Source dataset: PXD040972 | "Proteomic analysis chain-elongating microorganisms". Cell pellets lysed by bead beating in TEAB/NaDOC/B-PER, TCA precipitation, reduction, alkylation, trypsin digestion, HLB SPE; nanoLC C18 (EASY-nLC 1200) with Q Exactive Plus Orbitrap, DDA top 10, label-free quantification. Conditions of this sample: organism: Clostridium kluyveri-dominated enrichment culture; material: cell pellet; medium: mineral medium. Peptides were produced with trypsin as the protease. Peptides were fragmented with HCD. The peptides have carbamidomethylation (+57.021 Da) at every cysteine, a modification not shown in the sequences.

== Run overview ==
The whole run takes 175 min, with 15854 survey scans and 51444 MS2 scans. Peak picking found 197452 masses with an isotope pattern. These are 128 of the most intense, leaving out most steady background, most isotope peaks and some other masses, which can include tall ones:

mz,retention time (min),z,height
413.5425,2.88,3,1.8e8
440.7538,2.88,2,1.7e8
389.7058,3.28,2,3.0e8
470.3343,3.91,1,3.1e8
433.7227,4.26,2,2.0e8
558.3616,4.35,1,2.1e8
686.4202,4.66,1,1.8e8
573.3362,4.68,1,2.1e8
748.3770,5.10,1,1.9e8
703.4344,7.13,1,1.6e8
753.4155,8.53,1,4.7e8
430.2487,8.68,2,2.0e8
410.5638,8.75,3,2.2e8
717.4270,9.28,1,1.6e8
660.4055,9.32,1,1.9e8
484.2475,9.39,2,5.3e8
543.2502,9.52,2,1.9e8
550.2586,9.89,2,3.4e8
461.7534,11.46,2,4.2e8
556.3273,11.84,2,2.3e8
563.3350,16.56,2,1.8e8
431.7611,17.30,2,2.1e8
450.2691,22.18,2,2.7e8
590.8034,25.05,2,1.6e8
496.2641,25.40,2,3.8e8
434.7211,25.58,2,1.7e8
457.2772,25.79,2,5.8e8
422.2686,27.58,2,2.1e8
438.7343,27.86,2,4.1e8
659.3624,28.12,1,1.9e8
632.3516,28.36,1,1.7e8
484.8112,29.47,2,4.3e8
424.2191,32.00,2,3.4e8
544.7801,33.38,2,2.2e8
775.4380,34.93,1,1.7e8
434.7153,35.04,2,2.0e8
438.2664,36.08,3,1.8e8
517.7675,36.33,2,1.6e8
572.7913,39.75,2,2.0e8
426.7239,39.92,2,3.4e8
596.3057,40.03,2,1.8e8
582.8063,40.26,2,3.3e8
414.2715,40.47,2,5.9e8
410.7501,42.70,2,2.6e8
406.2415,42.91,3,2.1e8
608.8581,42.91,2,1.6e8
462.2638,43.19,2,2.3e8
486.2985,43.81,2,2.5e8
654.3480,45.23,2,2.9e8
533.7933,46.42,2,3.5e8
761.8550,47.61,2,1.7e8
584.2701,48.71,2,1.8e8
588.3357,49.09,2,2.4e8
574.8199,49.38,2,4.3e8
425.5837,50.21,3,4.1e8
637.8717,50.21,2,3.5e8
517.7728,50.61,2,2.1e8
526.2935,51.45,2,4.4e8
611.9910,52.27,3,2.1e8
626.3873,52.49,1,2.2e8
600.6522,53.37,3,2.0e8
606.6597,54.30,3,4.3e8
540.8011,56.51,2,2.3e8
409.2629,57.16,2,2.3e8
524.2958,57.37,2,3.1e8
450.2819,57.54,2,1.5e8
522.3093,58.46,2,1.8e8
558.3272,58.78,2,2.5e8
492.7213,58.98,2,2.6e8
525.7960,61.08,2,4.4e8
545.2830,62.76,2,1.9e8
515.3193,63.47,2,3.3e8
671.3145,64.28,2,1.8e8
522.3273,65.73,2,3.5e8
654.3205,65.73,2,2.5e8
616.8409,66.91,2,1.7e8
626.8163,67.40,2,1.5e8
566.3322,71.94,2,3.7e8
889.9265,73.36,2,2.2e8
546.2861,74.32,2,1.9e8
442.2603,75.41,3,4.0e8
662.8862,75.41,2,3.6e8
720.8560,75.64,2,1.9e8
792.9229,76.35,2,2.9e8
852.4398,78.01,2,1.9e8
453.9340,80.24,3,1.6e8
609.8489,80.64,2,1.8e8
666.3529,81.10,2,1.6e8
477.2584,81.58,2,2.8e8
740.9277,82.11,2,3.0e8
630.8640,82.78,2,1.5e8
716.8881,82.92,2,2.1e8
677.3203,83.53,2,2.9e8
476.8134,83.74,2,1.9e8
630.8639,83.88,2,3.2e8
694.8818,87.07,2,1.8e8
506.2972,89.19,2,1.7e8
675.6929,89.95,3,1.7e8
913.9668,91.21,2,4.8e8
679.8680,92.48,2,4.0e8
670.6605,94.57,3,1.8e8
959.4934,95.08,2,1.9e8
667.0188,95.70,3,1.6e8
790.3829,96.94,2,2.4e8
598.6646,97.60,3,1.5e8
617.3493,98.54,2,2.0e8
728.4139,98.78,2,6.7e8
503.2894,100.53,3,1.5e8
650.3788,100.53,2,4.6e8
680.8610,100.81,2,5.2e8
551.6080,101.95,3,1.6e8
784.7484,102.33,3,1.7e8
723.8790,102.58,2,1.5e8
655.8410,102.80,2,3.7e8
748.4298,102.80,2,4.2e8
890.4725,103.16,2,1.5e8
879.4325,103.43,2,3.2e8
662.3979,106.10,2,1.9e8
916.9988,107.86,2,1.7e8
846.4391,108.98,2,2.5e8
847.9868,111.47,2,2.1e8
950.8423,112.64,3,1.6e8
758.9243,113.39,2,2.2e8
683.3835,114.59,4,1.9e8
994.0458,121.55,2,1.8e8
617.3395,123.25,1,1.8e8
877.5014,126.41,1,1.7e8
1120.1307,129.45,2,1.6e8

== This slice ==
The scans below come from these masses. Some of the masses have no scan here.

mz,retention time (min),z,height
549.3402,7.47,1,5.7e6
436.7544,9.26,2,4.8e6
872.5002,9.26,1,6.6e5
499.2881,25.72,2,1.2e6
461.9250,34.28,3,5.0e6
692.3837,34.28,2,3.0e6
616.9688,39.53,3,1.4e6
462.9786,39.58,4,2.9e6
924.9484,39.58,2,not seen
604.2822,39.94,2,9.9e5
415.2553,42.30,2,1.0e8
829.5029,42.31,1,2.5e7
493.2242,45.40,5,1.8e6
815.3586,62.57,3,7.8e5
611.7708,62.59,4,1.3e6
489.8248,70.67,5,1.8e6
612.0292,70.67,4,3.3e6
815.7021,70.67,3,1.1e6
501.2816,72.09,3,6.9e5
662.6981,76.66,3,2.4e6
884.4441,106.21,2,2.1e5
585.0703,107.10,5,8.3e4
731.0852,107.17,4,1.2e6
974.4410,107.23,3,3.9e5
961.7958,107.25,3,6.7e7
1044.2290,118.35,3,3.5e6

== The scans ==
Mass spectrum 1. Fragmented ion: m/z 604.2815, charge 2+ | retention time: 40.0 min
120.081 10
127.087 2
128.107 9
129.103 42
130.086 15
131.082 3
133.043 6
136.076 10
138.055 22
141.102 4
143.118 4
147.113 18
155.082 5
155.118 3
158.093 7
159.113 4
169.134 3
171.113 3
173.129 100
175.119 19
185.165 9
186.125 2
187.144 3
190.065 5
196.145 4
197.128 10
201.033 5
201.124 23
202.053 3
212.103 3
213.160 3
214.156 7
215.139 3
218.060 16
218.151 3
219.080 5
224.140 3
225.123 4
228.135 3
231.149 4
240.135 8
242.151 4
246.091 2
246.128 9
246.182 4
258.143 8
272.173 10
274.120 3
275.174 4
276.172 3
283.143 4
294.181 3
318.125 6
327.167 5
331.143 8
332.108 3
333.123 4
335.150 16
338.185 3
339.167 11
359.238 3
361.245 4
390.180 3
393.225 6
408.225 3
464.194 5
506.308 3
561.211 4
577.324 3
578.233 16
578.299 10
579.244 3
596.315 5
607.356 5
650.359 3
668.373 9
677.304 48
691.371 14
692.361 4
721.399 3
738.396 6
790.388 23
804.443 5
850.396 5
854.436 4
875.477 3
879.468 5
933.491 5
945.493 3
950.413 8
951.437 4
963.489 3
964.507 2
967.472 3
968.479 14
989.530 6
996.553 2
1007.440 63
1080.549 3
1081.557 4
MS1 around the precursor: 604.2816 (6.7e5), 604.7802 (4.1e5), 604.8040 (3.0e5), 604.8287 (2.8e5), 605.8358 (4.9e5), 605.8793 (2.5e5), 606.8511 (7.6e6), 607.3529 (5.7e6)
Peptide: SIGCIVNECR [confident, 99%]
Annotated peaks:
- immonium C(cam), 133.043
- int IG-28, 143.118
- y1-17, 158.093
- int IG, 171.113
- a2, 173.129
- y1, 175.119
- int IV-28, 185.165
- int GC-28, 190.065
- b2, 201.124
- int IV, 213.160
- int GC, 218.060
- b3-18, 240.135
- int CI-28, 246.128
- b3, 258.143
- int CI, 274.120
- y2-17, 318.125
- int IGC, 331.143
- y2, 335.150
- y3, 464.194
- y4-17, 561.211
- y4, 578.233
- y5, 677.304
- y6, 790.388
- y7, 950.413
- y8, 1007.440

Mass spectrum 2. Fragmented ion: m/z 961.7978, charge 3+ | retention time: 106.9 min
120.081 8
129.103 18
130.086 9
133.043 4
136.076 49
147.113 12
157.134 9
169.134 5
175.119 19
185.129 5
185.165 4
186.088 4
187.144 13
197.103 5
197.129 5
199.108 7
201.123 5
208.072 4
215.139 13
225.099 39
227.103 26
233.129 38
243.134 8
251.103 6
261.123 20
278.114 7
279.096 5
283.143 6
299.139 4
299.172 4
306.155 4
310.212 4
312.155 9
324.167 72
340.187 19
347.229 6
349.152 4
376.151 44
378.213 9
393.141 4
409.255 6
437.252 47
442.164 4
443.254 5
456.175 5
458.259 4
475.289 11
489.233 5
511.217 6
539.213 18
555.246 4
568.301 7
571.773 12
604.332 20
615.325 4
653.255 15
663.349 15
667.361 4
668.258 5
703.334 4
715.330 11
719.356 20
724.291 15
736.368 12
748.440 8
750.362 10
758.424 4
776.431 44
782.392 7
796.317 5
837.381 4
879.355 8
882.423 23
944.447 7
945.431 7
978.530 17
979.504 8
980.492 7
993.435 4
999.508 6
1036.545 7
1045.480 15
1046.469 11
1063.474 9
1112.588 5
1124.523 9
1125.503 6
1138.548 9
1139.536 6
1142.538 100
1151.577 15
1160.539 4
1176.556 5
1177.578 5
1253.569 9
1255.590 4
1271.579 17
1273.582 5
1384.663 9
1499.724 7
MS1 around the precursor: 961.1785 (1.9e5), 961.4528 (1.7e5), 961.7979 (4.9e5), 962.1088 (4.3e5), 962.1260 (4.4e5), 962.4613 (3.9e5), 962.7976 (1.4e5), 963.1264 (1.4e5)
Peptide: SHVLPELPYDYNALEPYYDEQTVK [confident, 99%]
Annotated peaks:
- y1-18, 129.103
- y1-17, 130.086
- immonium Y, 136.076
- y1, 147.113
- int AL-28, 157.134
- int AL, 185.129
- int NA, 186.088
- a2, 197.103
- int PE-28, 199.108
- int TV, 201.123
- int EL-28, 215.139
- b2, 225.099
- int PE, 227.103
- int PY-28, 233.129
- int EL, 243.134
- int YD-28, 251.103
- int PY, 261.123
- int YN, 278.114
- int YD, 279.096
- int NAL, 299.172
- b3-18, 306.155
- int VLP, 310.212
- b3, 324.167
- int LPE, 340.187
- y3, 347.229
- int YNA, 349.152
- int PYD, 376.151
- int DYN, 393.141
- a4, 409.255
- b4, 437.252
- int YDY, 442.164
- y4-17, 458.259
- y4, 475.289
- int LPYD, 489.233
- int PYDY, 539.213
- y9^2, 571.773
- y5, 604.332
- int PYDYN, 653.255
- b6, 663.349
- int PYYDE, 668.258
- int PELPYD, 715.330
- y6, 719.356
- int PYDYNA, 724.291
- a7, 748.440
- b13^2, 750.362
- b7-18, 758.424
- b7, 776.431
- int PYYDEQ, 796.317
- y7, 882.423
- b9, 1036.545
- y8, 1045.480
- y9-18, 1124.523
- y9-17, 1125.503
- y9, 1142.538
- b10, 1151.577
- y10-18, 1253.569
- y10, 1271.579
- y11, 1384.663
- b13, 1499.724

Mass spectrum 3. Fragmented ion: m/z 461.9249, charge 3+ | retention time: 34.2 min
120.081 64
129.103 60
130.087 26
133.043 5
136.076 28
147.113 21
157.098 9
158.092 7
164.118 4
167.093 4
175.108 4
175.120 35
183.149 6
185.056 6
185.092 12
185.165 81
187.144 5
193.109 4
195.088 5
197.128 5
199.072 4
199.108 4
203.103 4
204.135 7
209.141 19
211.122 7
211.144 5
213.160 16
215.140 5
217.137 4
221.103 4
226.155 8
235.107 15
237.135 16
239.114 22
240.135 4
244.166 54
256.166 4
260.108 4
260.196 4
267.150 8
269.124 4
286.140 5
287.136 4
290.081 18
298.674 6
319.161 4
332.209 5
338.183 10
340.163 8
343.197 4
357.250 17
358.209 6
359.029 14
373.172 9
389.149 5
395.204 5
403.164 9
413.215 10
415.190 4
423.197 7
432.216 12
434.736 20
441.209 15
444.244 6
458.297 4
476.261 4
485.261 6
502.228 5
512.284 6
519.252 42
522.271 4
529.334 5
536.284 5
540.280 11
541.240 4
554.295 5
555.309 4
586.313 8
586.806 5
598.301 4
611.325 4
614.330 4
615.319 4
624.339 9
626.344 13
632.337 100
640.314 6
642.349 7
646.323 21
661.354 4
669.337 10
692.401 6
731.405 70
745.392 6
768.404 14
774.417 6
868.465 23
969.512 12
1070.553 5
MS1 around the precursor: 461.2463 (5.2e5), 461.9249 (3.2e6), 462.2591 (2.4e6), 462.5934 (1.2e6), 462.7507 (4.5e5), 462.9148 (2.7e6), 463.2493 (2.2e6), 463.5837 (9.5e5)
Peptide: VLTTTHVLSGAER [confident, 99%]
Annotated peaks:
- y1-17, 158.092
- y1, 175.120
- a2, 185.165
- b2, 213.160
- y2-17, 287.136
- int THV, 338.183
- int TTH, 340.163
- y4-17, 415.190
- y4, 432.216
- y8^2, 434.736
- int TTTH, 441.209
- y9^2, 485.261
- y5-17, 502.228
- y5, 519.252
- y11^2, 586.313
- y6-18, 614.330
- y6, 632.337
- y7, 731.405
- y8, 868.465
- y9, 969.512
- y10, 1070.553

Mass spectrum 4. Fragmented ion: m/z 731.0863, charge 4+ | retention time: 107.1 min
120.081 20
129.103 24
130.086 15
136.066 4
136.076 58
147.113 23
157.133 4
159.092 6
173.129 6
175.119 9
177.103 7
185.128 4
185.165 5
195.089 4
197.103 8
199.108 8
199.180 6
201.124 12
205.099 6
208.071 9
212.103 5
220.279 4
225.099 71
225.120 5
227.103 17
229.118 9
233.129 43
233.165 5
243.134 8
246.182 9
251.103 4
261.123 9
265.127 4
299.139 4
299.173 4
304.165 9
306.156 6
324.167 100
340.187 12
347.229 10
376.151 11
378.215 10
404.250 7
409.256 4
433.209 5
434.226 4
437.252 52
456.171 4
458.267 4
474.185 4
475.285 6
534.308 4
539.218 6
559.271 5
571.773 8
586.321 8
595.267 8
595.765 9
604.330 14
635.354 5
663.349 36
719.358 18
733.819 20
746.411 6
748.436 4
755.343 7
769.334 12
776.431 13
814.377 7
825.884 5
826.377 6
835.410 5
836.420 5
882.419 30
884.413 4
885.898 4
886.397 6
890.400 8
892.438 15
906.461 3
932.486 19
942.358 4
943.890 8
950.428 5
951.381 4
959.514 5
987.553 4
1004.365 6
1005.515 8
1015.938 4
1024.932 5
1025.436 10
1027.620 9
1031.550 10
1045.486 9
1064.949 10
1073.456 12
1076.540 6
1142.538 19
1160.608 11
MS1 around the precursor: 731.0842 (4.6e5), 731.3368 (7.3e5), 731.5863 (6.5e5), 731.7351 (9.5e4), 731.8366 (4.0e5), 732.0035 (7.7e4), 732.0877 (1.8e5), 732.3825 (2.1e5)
Against scan 2, this peptide measures about 37.94 Da heavier. The peaks in common include scan 2's y3, y4, y5, y6, y7, y8, y9 and y9^2. Moved by the same mass, divided by the ion's charge: scan 2's b13^2 to 769.334.
Peptide: SHVLPELPYDYNALEPYYDEQTVK + a calcium ion in place of two protons (+37.947 Da) (site open) [probable, 90%]
Annotated peaks:
- y1-18, 129.103
- y1-17, 130.086
- immonium Y, 136.076
- y1, 147.113
- int AL-28, 157.133
- int TV-28, 173.129
- int AL, 185.128
- a2, 197.103
- int PE-28, 199.108
- int TV, 201.124
- b2, 225.099
- int PE, 227.103
- int PY-28, 233.129
- int EL, 243.134
- y2, 246.182
- int PY, 261.123
- int NAL, 299.173
- b3-18, 306.156
- b3, 324.167
- int LPE, 340.187
- y3, 347.229
- a4, 409.256
- b4, 437.252
- y4-17, 458.267
- int DEQT, 474.185
- y4, 475.285
- b5, 534.308
- int PYYD, 539.218
- y9^2, 571.773
- y5-18, 586.321
- b10^2, 595.267
- b10^2 iso1, 595.765
- y5, 604.330
- a6, 635.354
- b6, 663.349
- y6, 719.358
- b12^2, 733.819
- a7, 748.436
- b13^2, 769.334
- b7, 776.431
- b14^2, 825.884
- y7, 882.419
- b15^2, 890.400
- y16^2, 1024.932
- y16^2 iso1, 1025.436
- y8, 1045.486
- y17-17^2, 1064.949
- y17^2, 1073.456
- y9, 1142.538

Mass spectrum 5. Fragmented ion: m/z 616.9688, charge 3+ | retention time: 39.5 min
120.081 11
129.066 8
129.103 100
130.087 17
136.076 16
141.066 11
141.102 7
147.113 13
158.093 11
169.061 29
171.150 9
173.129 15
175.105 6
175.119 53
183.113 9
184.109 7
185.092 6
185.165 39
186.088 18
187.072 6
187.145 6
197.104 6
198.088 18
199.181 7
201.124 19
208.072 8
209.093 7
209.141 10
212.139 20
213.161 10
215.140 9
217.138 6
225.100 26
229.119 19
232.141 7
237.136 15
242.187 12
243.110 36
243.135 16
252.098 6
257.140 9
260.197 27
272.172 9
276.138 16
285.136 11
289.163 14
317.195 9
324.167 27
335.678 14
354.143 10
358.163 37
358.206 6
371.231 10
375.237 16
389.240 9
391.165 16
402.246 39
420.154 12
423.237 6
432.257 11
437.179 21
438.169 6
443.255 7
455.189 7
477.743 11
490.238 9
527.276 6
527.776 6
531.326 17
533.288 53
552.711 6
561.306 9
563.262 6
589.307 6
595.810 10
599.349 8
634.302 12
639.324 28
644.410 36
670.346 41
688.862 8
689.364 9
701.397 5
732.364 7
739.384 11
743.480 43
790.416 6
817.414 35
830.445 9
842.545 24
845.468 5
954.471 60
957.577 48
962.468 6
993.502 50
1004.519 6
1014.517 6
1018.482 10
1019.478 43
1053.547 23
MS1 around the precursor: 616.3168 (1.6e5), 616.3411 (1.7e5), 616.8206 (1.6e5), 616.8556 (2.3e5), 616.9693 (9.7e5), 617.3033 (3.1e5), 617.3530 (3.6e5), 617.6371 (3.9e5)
Peptide: EGGQTVSHVHFHMLGGR [confident, 99%]
Annotated peaks:
- immonium F, 120.081
- y1-17, 158.093
- b2-18, 169.061
- y1, 175.119
- b2, 187.072
- y2, 232.141
- int GGQ, 243.110
- y3, 289.163
- int VSH, 324.167
- y6^2, 335.678
- b4-18, 354.143
- y4, 402.246
- int VSHV, 423.237
- b5-18, 455.189
- y8^2, 477.743
- y9^2, 527.276
- y9^2 iso1, 527.776
- y5, 533.288
- y10^2, 595.810
- y11^2, 639.324
- y6, 670.346
- y12^2, 688.862
- y12^2 iso1, 689.364
- y13^2, 739.384
- y7, 817.414
- y8, 954.471
- y9, 1053.547

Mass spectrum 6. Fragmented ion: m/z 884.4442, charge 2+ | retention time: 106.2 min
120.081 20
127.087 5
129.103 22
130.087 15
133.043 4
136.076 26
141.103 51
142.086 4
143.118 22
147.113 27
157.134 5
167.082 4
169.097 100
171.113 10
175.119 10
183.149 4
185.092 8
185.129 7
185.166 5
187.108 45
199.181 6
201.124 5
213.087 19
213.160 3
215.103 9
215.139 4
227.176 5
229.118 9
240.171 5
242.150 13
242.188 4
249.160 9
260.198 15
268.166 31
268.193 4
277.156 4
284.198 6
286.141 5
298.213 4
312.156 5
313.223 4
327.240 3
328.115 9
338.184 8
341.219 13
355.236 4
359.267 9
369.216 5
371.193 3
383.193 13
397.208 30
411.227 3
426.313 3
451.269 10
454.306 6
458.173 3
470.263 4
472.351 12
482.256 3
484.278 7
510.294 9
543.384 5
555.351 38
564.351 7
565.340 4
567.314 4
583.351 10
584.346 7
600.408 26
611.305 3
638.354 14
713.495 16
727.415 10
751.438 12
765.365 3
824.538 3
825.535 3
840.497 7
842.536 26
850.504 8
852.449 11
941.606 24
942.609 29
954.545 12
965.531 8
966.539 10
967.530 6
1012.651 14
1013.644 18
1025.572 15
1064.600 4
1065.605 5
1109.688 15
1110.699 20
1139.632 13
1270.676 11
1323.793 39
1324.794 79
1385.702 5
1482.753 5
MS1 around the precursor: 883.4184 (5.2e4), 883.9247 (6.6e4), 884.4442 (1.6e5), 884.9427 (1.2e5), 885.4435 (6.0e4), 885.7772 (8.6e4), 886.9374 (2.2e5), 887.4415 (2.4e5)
Peptide: GIDPDMNANLYILYR [probable, 90%]
Annotated peaks:
- immonium Y, 136.076
- a2, 143.118
- b2, 171.113
- y1, 175.119
- b3, 286.141
- y2, 338.184
- b4, 383.193
- y3, 451.269
- y4, 564.351
- y5, 727.415
- y6, 840.497
- y7, 954.545
- y8, 1025.572
- y9, 1139.632
- y10, 1270.676
- y11, 1385.702
- y12, 1482.753

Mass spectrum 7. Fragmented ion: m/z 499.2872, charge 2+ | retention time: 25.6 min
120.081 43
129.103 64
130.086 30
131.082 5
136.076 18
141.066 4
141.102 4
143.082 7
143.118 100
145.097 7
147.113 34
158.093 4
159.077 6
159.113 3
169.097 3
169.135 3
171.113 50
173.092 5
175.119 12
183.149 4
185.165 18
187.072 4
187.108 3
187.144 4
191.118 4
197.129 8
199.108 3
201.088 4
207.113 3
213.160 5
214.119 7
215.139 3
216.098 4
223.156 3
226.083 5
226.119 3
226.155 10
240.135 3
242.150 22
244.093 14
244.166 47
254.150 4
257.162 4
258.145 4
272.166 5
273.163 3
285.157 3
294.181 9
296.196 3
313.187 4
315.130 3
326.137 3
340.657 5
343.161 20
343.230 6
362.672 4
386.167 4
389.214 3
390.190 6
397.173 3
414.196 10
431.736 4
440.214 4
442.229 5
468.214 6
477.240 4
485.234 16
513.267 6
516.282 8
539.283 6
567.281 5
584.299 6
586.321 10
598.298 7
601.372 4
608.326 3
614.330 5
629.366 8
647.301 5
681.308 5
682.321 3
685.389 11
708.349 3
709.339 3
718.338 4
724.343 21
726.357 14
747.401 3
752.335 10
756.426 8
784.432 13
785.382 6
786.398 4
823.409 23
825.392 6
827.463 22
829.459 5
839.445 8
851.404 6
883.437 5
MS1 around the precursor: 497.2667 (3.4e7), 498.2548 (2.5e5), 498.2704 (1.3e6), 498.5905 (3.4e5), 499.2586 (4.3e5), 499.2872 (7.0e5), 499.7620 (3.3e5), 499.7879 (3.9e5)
Peptide: AVAAVNEVPK [confident, 99%]
Annotated peaks:
- y1-18, 129.103
- y1-17, 130.086
- a2, 143.118
- y1, 147.113
- b2, 171.113
- y2-18, 226.155
- b3, 242.150
- y2, 244.166
- int AVN, 285.157
- b4, 313.187
- int VNE, 343.161
- int AVNE, 414.196
- int NEVP, 440.214
- int VNEV, 442.229
- y5, 586.321
- y6, 685.389
- y7, 756.426
- y8, 827.463

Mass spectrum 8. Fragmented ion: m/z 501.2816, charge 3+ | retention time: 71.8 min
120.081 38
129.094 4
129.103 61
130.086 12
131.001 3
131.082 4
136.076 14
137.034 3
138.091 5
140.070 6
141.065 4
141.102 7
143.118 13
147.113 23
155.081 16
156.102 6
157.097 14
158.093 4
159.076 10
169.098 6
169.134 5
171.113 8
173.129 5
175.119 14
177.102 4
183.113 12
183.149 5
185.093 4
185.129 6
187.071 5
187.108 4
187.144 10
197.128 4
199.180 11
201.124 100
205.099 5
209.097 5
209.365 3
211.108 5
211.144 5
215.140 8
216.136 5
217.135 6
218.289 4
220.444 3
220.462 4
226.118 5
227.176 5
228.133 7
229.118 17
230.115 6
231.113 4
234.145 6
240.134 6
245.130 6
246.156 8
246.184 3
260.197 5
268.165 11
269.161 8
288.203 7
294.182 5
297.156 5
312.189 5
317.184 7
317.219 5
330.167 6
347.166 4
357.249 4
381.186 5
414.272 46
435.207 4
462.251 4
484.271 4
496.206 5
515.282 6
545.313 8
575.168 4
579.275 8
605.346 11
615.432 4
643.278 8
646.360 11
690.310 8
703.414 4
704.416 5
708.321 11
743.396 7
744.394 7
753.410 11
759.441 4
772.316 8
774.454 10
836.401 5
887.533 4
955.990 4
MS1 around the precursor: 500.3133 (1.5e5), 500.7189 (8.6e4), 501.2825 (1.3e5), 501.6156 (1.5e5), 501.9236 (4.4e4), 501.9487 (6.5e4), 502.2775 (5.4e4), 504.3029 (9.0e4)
Peptide: VKGETIDITMPGIK [confident, 99%]
Annotated peaks:
- y1-18, 129.103
- y1-17, 130.086
- y1, 147.113
- b2-17, 211.144
- y2, 260.197
- b3-17, 268.165
- y3, 317.219
- y4, 414.272
- b5, 515.282
- y5, 545.313
- y6, 646.360
- b7, 743.396
- y7, 759.441

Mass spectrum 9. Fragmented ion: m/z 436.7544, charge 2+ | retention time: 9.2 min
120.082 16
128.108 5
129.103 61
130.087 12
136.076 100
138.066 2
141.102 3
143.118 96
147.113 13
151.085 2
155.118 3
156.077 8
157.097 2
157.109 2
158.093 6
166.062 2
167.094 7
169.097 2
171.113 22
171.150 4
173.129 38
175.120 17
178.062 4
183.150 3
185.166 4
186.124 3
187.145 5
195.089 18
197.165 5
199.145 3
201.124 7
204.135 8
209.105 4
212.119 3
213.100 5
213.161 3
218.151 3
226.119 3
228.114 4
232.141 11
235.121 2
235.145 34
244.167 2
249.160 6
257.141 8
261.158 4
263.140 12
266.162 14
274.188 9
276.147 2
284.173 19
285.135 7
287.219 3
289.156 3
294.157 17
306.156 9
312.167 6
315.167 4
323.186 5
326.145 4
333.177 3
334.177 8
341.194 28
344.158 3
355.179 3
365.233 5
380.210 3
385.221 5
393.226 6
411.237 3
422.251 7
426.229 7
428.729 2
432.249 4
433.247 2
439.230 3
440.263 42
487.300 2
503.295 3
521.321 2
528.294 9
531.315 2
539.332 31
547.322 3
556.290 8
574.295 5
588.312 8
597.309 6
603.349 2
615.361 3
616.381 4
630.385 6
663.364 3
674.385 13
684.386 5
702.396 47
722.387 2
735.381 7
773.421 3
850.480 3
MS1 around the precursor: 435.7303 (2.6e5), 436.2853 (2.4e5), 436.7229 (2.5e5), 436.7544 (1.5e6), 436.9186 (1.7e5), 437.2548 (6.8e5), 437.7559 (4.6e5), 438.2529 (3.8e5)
Peptide: AVYVVGHK [probable, 95%]
Annotated peaks:
- y1-18, 129.103
- y1-17, 130.087
- immonium Y, 136.076
- a2, 143.118
- y1, 147.113
- int VG, 157.097
- int GH-28, 167.094
- b2, 171.113
- int VV-28, 171.150
- int GH, 195.089
- int VV, 199.145
- y4-17^2, 212.119
- int VY-28, 235.145
- int VY, 263.140
- y2-18, 266.162
- y2, 284.173
- int VGH, 294.157
- y3-18, 323.186
- b3, 334.177
- y3, 341.194
- int VVGH, 393.226
- y4-18, 422.251
- b4, 433.247
- y4, 440.263
- y5, 539.332
- y6, 702.396

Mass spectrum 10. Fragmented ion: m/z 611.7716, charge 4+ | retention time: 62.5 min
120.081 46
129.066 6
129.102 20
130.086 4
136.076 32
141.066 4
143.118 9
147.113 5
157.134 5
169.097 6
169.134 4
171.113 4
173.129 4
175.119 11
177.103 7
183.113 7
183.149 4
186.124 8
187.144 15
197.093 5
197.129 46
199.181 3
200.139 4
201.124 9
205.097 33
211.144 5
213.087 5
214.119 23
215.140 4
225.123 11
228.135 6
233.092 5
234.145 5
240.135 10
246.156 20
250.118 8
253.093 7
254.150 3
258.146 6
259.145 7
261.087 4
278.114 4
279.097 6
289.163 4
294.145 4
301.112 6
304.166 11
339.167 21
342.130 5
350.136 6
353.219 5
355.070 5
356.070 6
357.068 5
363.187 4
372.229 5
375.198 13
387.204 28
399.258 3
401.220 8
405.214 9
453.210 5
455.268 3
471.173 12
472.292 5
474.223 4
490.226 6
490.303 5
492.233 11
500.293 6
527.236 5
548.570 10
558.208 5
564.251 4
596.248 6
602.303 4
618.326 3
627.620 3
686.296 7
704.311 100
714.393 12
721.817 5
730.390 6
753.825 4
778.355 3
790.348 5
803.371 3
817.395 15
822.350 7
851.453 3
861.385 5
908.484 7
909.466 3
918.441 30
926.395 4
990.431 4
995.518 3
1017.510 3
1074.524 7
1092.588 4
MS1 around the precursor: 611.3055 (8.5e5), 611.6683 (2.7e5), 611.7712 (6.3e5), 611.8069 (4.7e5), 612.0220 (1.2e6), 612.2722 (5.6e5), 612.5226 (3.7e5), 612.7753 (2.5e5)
Peptide: (-17.03)-QLNYDAIHDTVHEM(+15.99)CKDEAR [confident, 99%]
Annotated peaks:
- immonium Y, 136.076
- y1, 175.119
- a2, 197.129
- b2, 225.123
- y2, 246.156
- b3, 339.167
- int YDA, 350.136
- y3, 375.198
- int HDTV, 453.210
- y4, 490.226
- b9^2, 527.236
- y13^3, 548.570
- y9-64^2, 564.251
- y9^2, 596.248
- y5, 618.326
- y12-64^2, 721.817
- y12^2, 753.825
- y6, 778.355
- y13-64^2, 790.348
- y13^2, 822.350
- y7-64, 861.385
- y8-64, 990.431

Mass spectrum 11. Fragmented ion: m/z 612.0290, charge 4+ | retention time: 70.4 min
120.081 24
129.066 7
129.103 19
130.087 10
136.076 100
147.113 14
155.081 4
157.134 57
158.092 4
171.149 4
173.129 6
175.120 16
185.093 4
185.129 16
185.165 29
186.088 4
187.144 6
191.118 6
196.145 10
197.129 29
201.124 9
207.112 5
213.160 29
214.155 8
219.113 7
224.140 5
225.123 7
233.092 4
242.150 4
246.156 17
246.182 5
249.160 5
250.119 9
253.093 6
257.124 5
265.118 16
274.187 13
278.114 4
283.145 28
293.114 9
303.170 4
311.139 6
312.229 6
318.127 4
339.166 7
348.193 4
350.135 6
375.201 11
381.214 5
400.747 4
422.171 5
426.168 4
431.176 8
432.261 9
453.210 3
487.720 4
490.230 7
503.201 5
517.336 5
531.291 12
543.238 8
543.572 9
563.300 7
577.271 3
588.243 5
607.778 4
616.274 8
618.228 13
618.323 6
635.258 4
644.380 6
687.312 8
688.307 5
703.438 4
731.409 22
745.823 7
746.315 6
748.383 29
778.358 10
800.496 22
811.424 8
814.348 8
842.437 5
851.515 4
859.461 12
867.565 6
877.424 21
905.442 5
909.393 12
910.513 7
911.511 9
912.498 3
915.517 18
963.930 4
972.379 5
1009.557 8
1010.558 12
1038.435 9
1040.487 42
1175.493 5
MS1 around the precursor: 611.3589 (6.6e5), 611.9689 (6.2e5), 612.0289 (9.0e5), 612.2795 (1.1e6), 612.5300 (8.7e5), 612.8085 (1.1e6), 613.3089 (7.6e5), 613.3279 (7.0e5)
Against scan 10, the neutral mass is about 1.03 Da heavier. Recurring here: scan 10's y1, y2, y3, y4, y5 and y6.
Peptide: QLNYDAIHDTVHEMCKDEAR [confident, 99%]
Annotated peaks:
- immonium Y, 136.076
- y1-17, 158.092
- y1, 175.120
- a2, 214.155
- b2-18, 224.140
- b2-17, 225.123
- b2, 242.150
- y2, 246.156
- b3-17, 339.166
- int YDA, 350.135
- y3, 375.201
- int HDTV, 453.210
- y4, 490.230
- y13^3, 543.238
- y13^3 iso1, 543.572
- b10-18^2, 577.271
- y9^2, 588.243
- p-17^4, 607.778
- b5-18, 616.274
- y5, 618.323
- b6-18, 687.312
- y11^2, 688.307
- y12^2, 745.823
- y6, 778.358
- y13^2, 814.348
- y7, 909.393
- y16^2, 963.930
- y8, 1038.435
- y9, 1175.493

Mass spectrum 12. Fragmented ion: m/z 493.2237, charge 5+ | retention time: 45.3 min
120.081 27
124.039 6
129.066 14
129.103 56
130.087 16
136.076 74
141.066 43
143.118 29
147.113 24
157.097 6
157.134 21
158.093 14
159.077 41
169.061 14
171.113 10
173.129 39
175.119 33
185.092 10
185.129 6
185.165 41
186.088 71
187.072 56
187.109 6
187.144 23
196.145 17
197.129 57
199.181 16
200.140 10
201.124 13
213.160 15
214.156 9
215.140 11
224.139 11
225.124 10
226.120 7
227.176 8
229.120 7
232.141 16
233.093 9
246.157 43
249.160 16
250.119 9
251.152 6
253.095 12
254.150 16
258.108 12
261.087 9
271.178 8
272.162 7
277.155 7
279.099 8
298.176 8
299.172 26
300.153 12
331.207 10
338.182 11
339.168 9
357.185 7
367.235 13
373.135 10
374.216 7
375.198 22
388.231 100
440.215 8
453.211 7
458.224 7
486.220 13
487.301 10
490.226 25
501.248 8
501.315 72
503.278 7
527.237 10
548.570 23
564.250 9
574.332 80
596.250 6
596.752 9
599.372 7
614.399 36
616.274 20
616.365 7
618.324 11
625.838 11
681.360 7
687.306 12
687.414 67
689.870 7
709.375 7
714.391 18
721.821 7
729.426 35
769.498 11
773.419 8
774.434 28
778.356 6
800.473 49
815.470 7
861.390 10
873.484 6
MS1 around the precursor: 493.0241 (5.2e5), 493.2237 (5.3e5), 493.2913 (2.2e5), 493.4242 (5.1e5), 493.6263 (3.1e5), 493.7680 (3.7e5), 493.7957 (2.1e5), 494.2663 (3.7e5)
Peptide: QLNYDAIHDTVHEM(+15.99)CKDEAR isolated at M+1 [probable, 90%]
Annotated peaks:
- immonium Y, 136.076
- y1-17, 158.093
- y1, 175.119
- a2, 214.156
- b2-18, 224.139
- b2-17, 225.124
- y2, 246.157
- b3-18, 338.182
- b3-17, 339.168
- y3-18, 357.185
- y3, 375.198
- y4, 490.226
- b4-18, 501.248
- b9-17^2, 527.237
- y13^3, 548.570
- y9-64^2, 564.250
- y9^2, 596.250
- y9^2 iso1, 596.752
- b5-18, 616.274
- y5, 618.324
- b6-18, 687.306
- y6, 778.356
- y7-64, 861.390

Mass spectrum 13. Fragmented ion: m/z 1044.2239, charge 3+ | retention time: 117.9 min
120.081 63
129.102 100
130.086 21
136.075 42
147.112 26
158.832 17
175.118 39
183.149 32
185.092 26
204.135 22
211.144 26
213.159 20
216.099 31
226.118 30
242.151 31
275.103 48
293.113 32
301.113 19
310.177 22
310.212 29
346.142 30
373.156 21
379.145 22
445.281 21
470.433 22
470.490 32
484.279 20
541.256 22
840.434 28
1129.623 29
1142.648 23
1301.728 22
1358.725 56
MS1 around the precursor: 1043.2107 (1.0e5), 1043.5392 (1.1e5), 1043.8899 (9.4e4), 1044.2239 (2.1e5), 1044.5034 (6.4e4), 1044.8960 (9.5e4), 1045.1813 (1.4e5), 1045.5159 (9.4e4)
Peptide: none found

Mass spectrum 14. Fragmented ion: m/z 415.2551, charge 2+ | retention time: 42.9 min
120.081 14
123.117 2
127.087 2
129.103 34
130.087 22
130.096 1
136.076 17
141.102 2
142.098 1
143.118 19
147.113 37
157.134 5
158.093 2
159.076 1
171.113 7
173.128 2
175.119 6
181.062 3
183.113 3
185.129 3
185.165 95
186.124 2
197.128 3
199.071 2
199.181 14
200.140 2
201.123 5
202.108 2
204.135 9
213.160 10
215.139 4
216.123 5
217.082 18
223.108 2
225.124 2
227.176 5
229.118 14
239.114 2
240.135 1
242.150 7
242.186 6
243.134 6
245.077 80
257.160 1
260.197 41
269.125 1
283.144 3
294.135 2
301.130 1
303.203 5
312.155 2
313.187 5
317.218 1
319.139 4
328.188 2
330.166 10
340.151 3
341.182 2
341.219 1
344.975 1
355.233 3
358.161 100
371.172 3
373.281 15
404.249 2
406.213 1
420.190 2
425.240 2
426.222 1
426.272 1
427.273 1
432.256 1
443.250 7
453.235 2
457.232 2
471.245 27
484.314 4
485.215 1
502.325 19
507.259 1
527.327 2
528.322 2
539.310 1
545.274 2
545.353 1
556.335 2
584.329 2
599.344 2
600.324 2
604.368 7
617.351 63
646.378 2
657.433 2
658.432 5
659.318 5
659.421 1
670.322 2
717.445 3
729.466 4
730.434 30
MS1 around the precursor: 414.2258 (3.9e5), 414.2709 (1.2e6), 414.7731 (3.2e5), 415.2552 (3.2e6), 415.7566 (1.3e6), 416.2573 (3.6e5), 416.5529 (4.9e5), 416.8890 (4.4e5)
Peptide: VIDELIK [confident, 99%]
Annotated peaks:
- y1-18, 129.103
- y1-17, 130.087
- y1, 147.113
- a2, 185.165
- b2, 213.160
- y2-18, 242.186
- y2, 260.197
- b3, 328.188
- int IDE-18, 340.151
- int IDE, 358.161
- y3, 373.281
- b4, 457.232
- int IDEL, 471.245
- y4-18, 484.314
- y4, 502.325
- y5-18, 599.344
- y5-17, 600.324
- y5, 617.351
- y6, 730.434

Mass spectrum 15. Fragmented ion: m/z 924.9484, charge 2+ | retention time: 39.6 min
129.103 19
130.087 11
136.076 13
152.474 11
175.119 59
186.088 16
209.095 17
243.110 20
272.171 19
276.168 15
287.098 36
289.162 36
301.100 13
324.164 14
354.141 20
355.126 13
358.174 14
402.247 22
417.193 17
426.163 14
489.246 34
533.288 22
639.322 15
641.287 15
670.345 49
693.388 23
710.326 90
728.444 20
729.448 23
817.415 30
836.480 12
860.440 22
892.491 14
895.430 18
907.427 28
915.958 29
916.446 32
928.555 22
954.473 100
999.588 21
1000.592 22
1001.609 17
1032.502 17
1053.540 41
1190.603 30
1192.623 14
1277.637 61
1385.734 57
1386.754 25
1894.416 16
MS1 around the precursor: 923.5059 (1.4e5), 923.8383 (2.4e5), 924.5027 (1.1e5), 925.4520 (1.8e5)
Same neutral mass as scan 5, in a different charge state and at about the same time. The peaks in common include scan 5's y3, y4, y5, y6, y7, y8, y9 and y11^2.
Peptide: EGGQTVSHVHFHMLGGR [confident, 99%]
Annotated peaks:
- y1, 175.119
- int GQ, 186.088
- int GGQ, 243.110
- y3, 289.162
- b4-18, 354.141
- b4-17, 355.126
- y4, 402.247
- y5, 533.288
- y11^2, 639.322
- b7-18, 641.287
- y6, 670.345
- y7, 817.415
- y16^2, 860.440
- b9, 895.430
- p-17^2, 916.446
- y8, 954.473
- y9, 1053.540
- y10, 1190.603
- y11, 1277.637

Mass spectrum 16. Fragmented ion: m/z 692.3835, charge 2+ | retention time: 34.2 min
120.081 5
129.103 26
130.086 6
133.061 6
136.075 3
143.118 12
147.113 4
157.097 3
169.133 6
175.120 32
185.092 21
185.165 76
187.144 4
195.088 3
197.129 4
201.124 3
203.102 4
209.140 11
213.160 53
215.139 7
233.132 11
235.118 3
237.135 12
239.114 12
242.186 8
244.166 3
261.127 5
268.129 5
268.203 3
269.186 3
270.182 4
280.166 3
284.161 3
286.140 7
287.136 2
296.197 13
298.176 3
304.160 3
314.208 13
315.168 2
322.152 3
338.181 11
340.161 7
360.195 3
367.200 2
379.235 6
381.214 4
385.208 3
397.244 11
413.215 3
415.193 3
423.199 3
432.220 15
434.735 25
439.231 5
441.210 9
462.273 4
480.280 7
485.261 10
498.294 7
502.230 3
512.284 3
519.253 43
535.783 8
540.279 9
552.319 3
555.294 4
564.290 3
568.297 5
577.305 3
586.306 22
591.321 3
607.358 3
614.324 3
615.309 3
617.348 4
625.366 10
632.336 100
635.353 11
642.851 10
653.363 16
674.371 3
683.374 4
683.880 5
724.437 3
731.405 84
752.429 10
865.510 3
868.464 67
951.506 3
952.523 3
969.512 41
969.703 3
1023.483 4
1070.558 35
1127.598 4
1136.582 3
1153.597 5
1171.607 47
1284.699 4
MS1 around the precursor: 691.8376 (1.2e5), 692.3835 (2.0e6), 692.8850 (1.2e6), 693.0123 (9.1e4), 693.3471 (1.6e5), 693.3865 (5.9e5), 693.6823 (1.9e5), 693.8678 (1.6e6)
Same neutral mass as scan 3, at another charge and at about the same time. The peaks in common include that scan's y6, y7, y8, y8^2, y9, y9^2, y10 and y11^2.
Peptide: VLTTTHVLSGAER [confident, 99%]
Annotated peaks:
- y1, 175.120
- int TT-18, 185.092
- a2, 185.165
- int LT-28, 187.144
- int LT-18, 197.129
- int LS, 201.124
- int TT, 203.102
- int HV-28, 209.140
- b2, 213.160
- int LT, 215.139
- int HV, 237.135
- int TH, 239.114
- y2-17, 287.136
- b3-18, 296.197
- y2, 304.160
- b3, 314.208
- int TTH-18, 322.152
- int THV, 338.181
- int TTH, 340.161
- b4-18, 397.244
- y4-17, 415.193
- y4, 432.220
- y8^2, 434.735
- int TTHV, 439.231
- int TTTH, 441.210
- y9^2, 485.261
- b5-18, 498.294
- y5-17, 502.230
- y5, 519.253
- y10^2, 535.783
- y11-18^2, 577.305
- y11^2, 586.306
- y6-18, 614.324
- y6-17, 615.309
- a6, 625.366
- y6, 632.336
- b6-18, 635.353
- y12^2, 642.851
- b6, 653.363
- p-18^2, 683.374
- p-18^2 iso1, 683.880
- a7, 724.437
- y7, 731.405
- b7, 752.429
- b8, 865.510
- y8, 868.464
- y9-18, 951.506
- y9, 969.512
- y10, 1070.558
- y11-18, 1153.597
- y11, 1171.607
- y12, 1284.699

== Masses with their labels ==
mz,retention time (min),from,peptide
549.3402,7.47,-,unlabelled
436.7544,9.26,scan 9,AVYVVGHK
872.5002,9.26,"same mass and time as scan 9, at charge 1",AVYVVGHK
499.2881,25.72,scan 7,AVAAVNEVPK
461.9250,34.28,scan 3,VLTTTHVLSGAER
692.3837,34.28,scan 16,VLTTTHVLSGAER
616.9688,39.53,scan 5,EGGQTVSHVHFHMLGGR
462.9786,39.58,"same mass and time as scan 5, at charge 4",EGGQTVSHVHFHMLGGR
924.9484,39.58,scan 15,EGGQTVSHVHFHMLGGR
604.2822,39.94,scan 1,SIGCIVNECR
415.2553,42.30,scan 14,VIDELIK
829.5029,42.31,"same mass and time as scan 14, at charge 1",VIDELIK
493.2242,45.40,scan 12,QLNYDAIHDTVHEM(+15.99)CKDEAR isolated at M+1
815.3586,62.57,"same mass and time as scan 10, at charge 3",(-17.03)-QLNYDAIHDTVHEM(+15.99)CKDEAR
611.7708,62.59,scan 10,(-17.03)-QLNYDAIHDTVHEM(+15.99)CKDEAR
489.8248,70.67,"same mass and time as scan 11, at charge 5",QLNYDAIHDTVHEMCKDEAR
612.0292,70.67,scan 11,QLNYDAIHDTVHEMCKDEAR
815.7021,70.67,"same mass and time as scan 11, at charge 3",QLNYDAIHDTVHEMCKDEAR
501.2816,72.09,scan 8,VKGETIDITMPGIK
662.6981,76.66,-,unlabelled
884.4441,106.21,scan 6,GIDPDMNANLYILYR
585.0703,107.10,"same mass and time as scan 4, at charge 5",SHVLPELPYDYNALEPYYDEQTVK + a calcium ion in place of two protons (+37.947 Da) (site open)
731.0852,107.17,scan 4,SHVLPELPYDYNALEPYYDEQTVK with a calcium ion in place of two protons (+37.947 Da); the site is not settled
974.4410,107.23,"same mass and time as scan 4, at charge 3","SHVLPELPYDYNALEPYYDEQTVK plus a calcium ion in place of two protons (+37.947 Da), site not determined"
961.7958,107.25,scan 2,SHVLPELPYDYNALEPYYDEQTVK
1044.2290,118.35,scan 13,unlabelled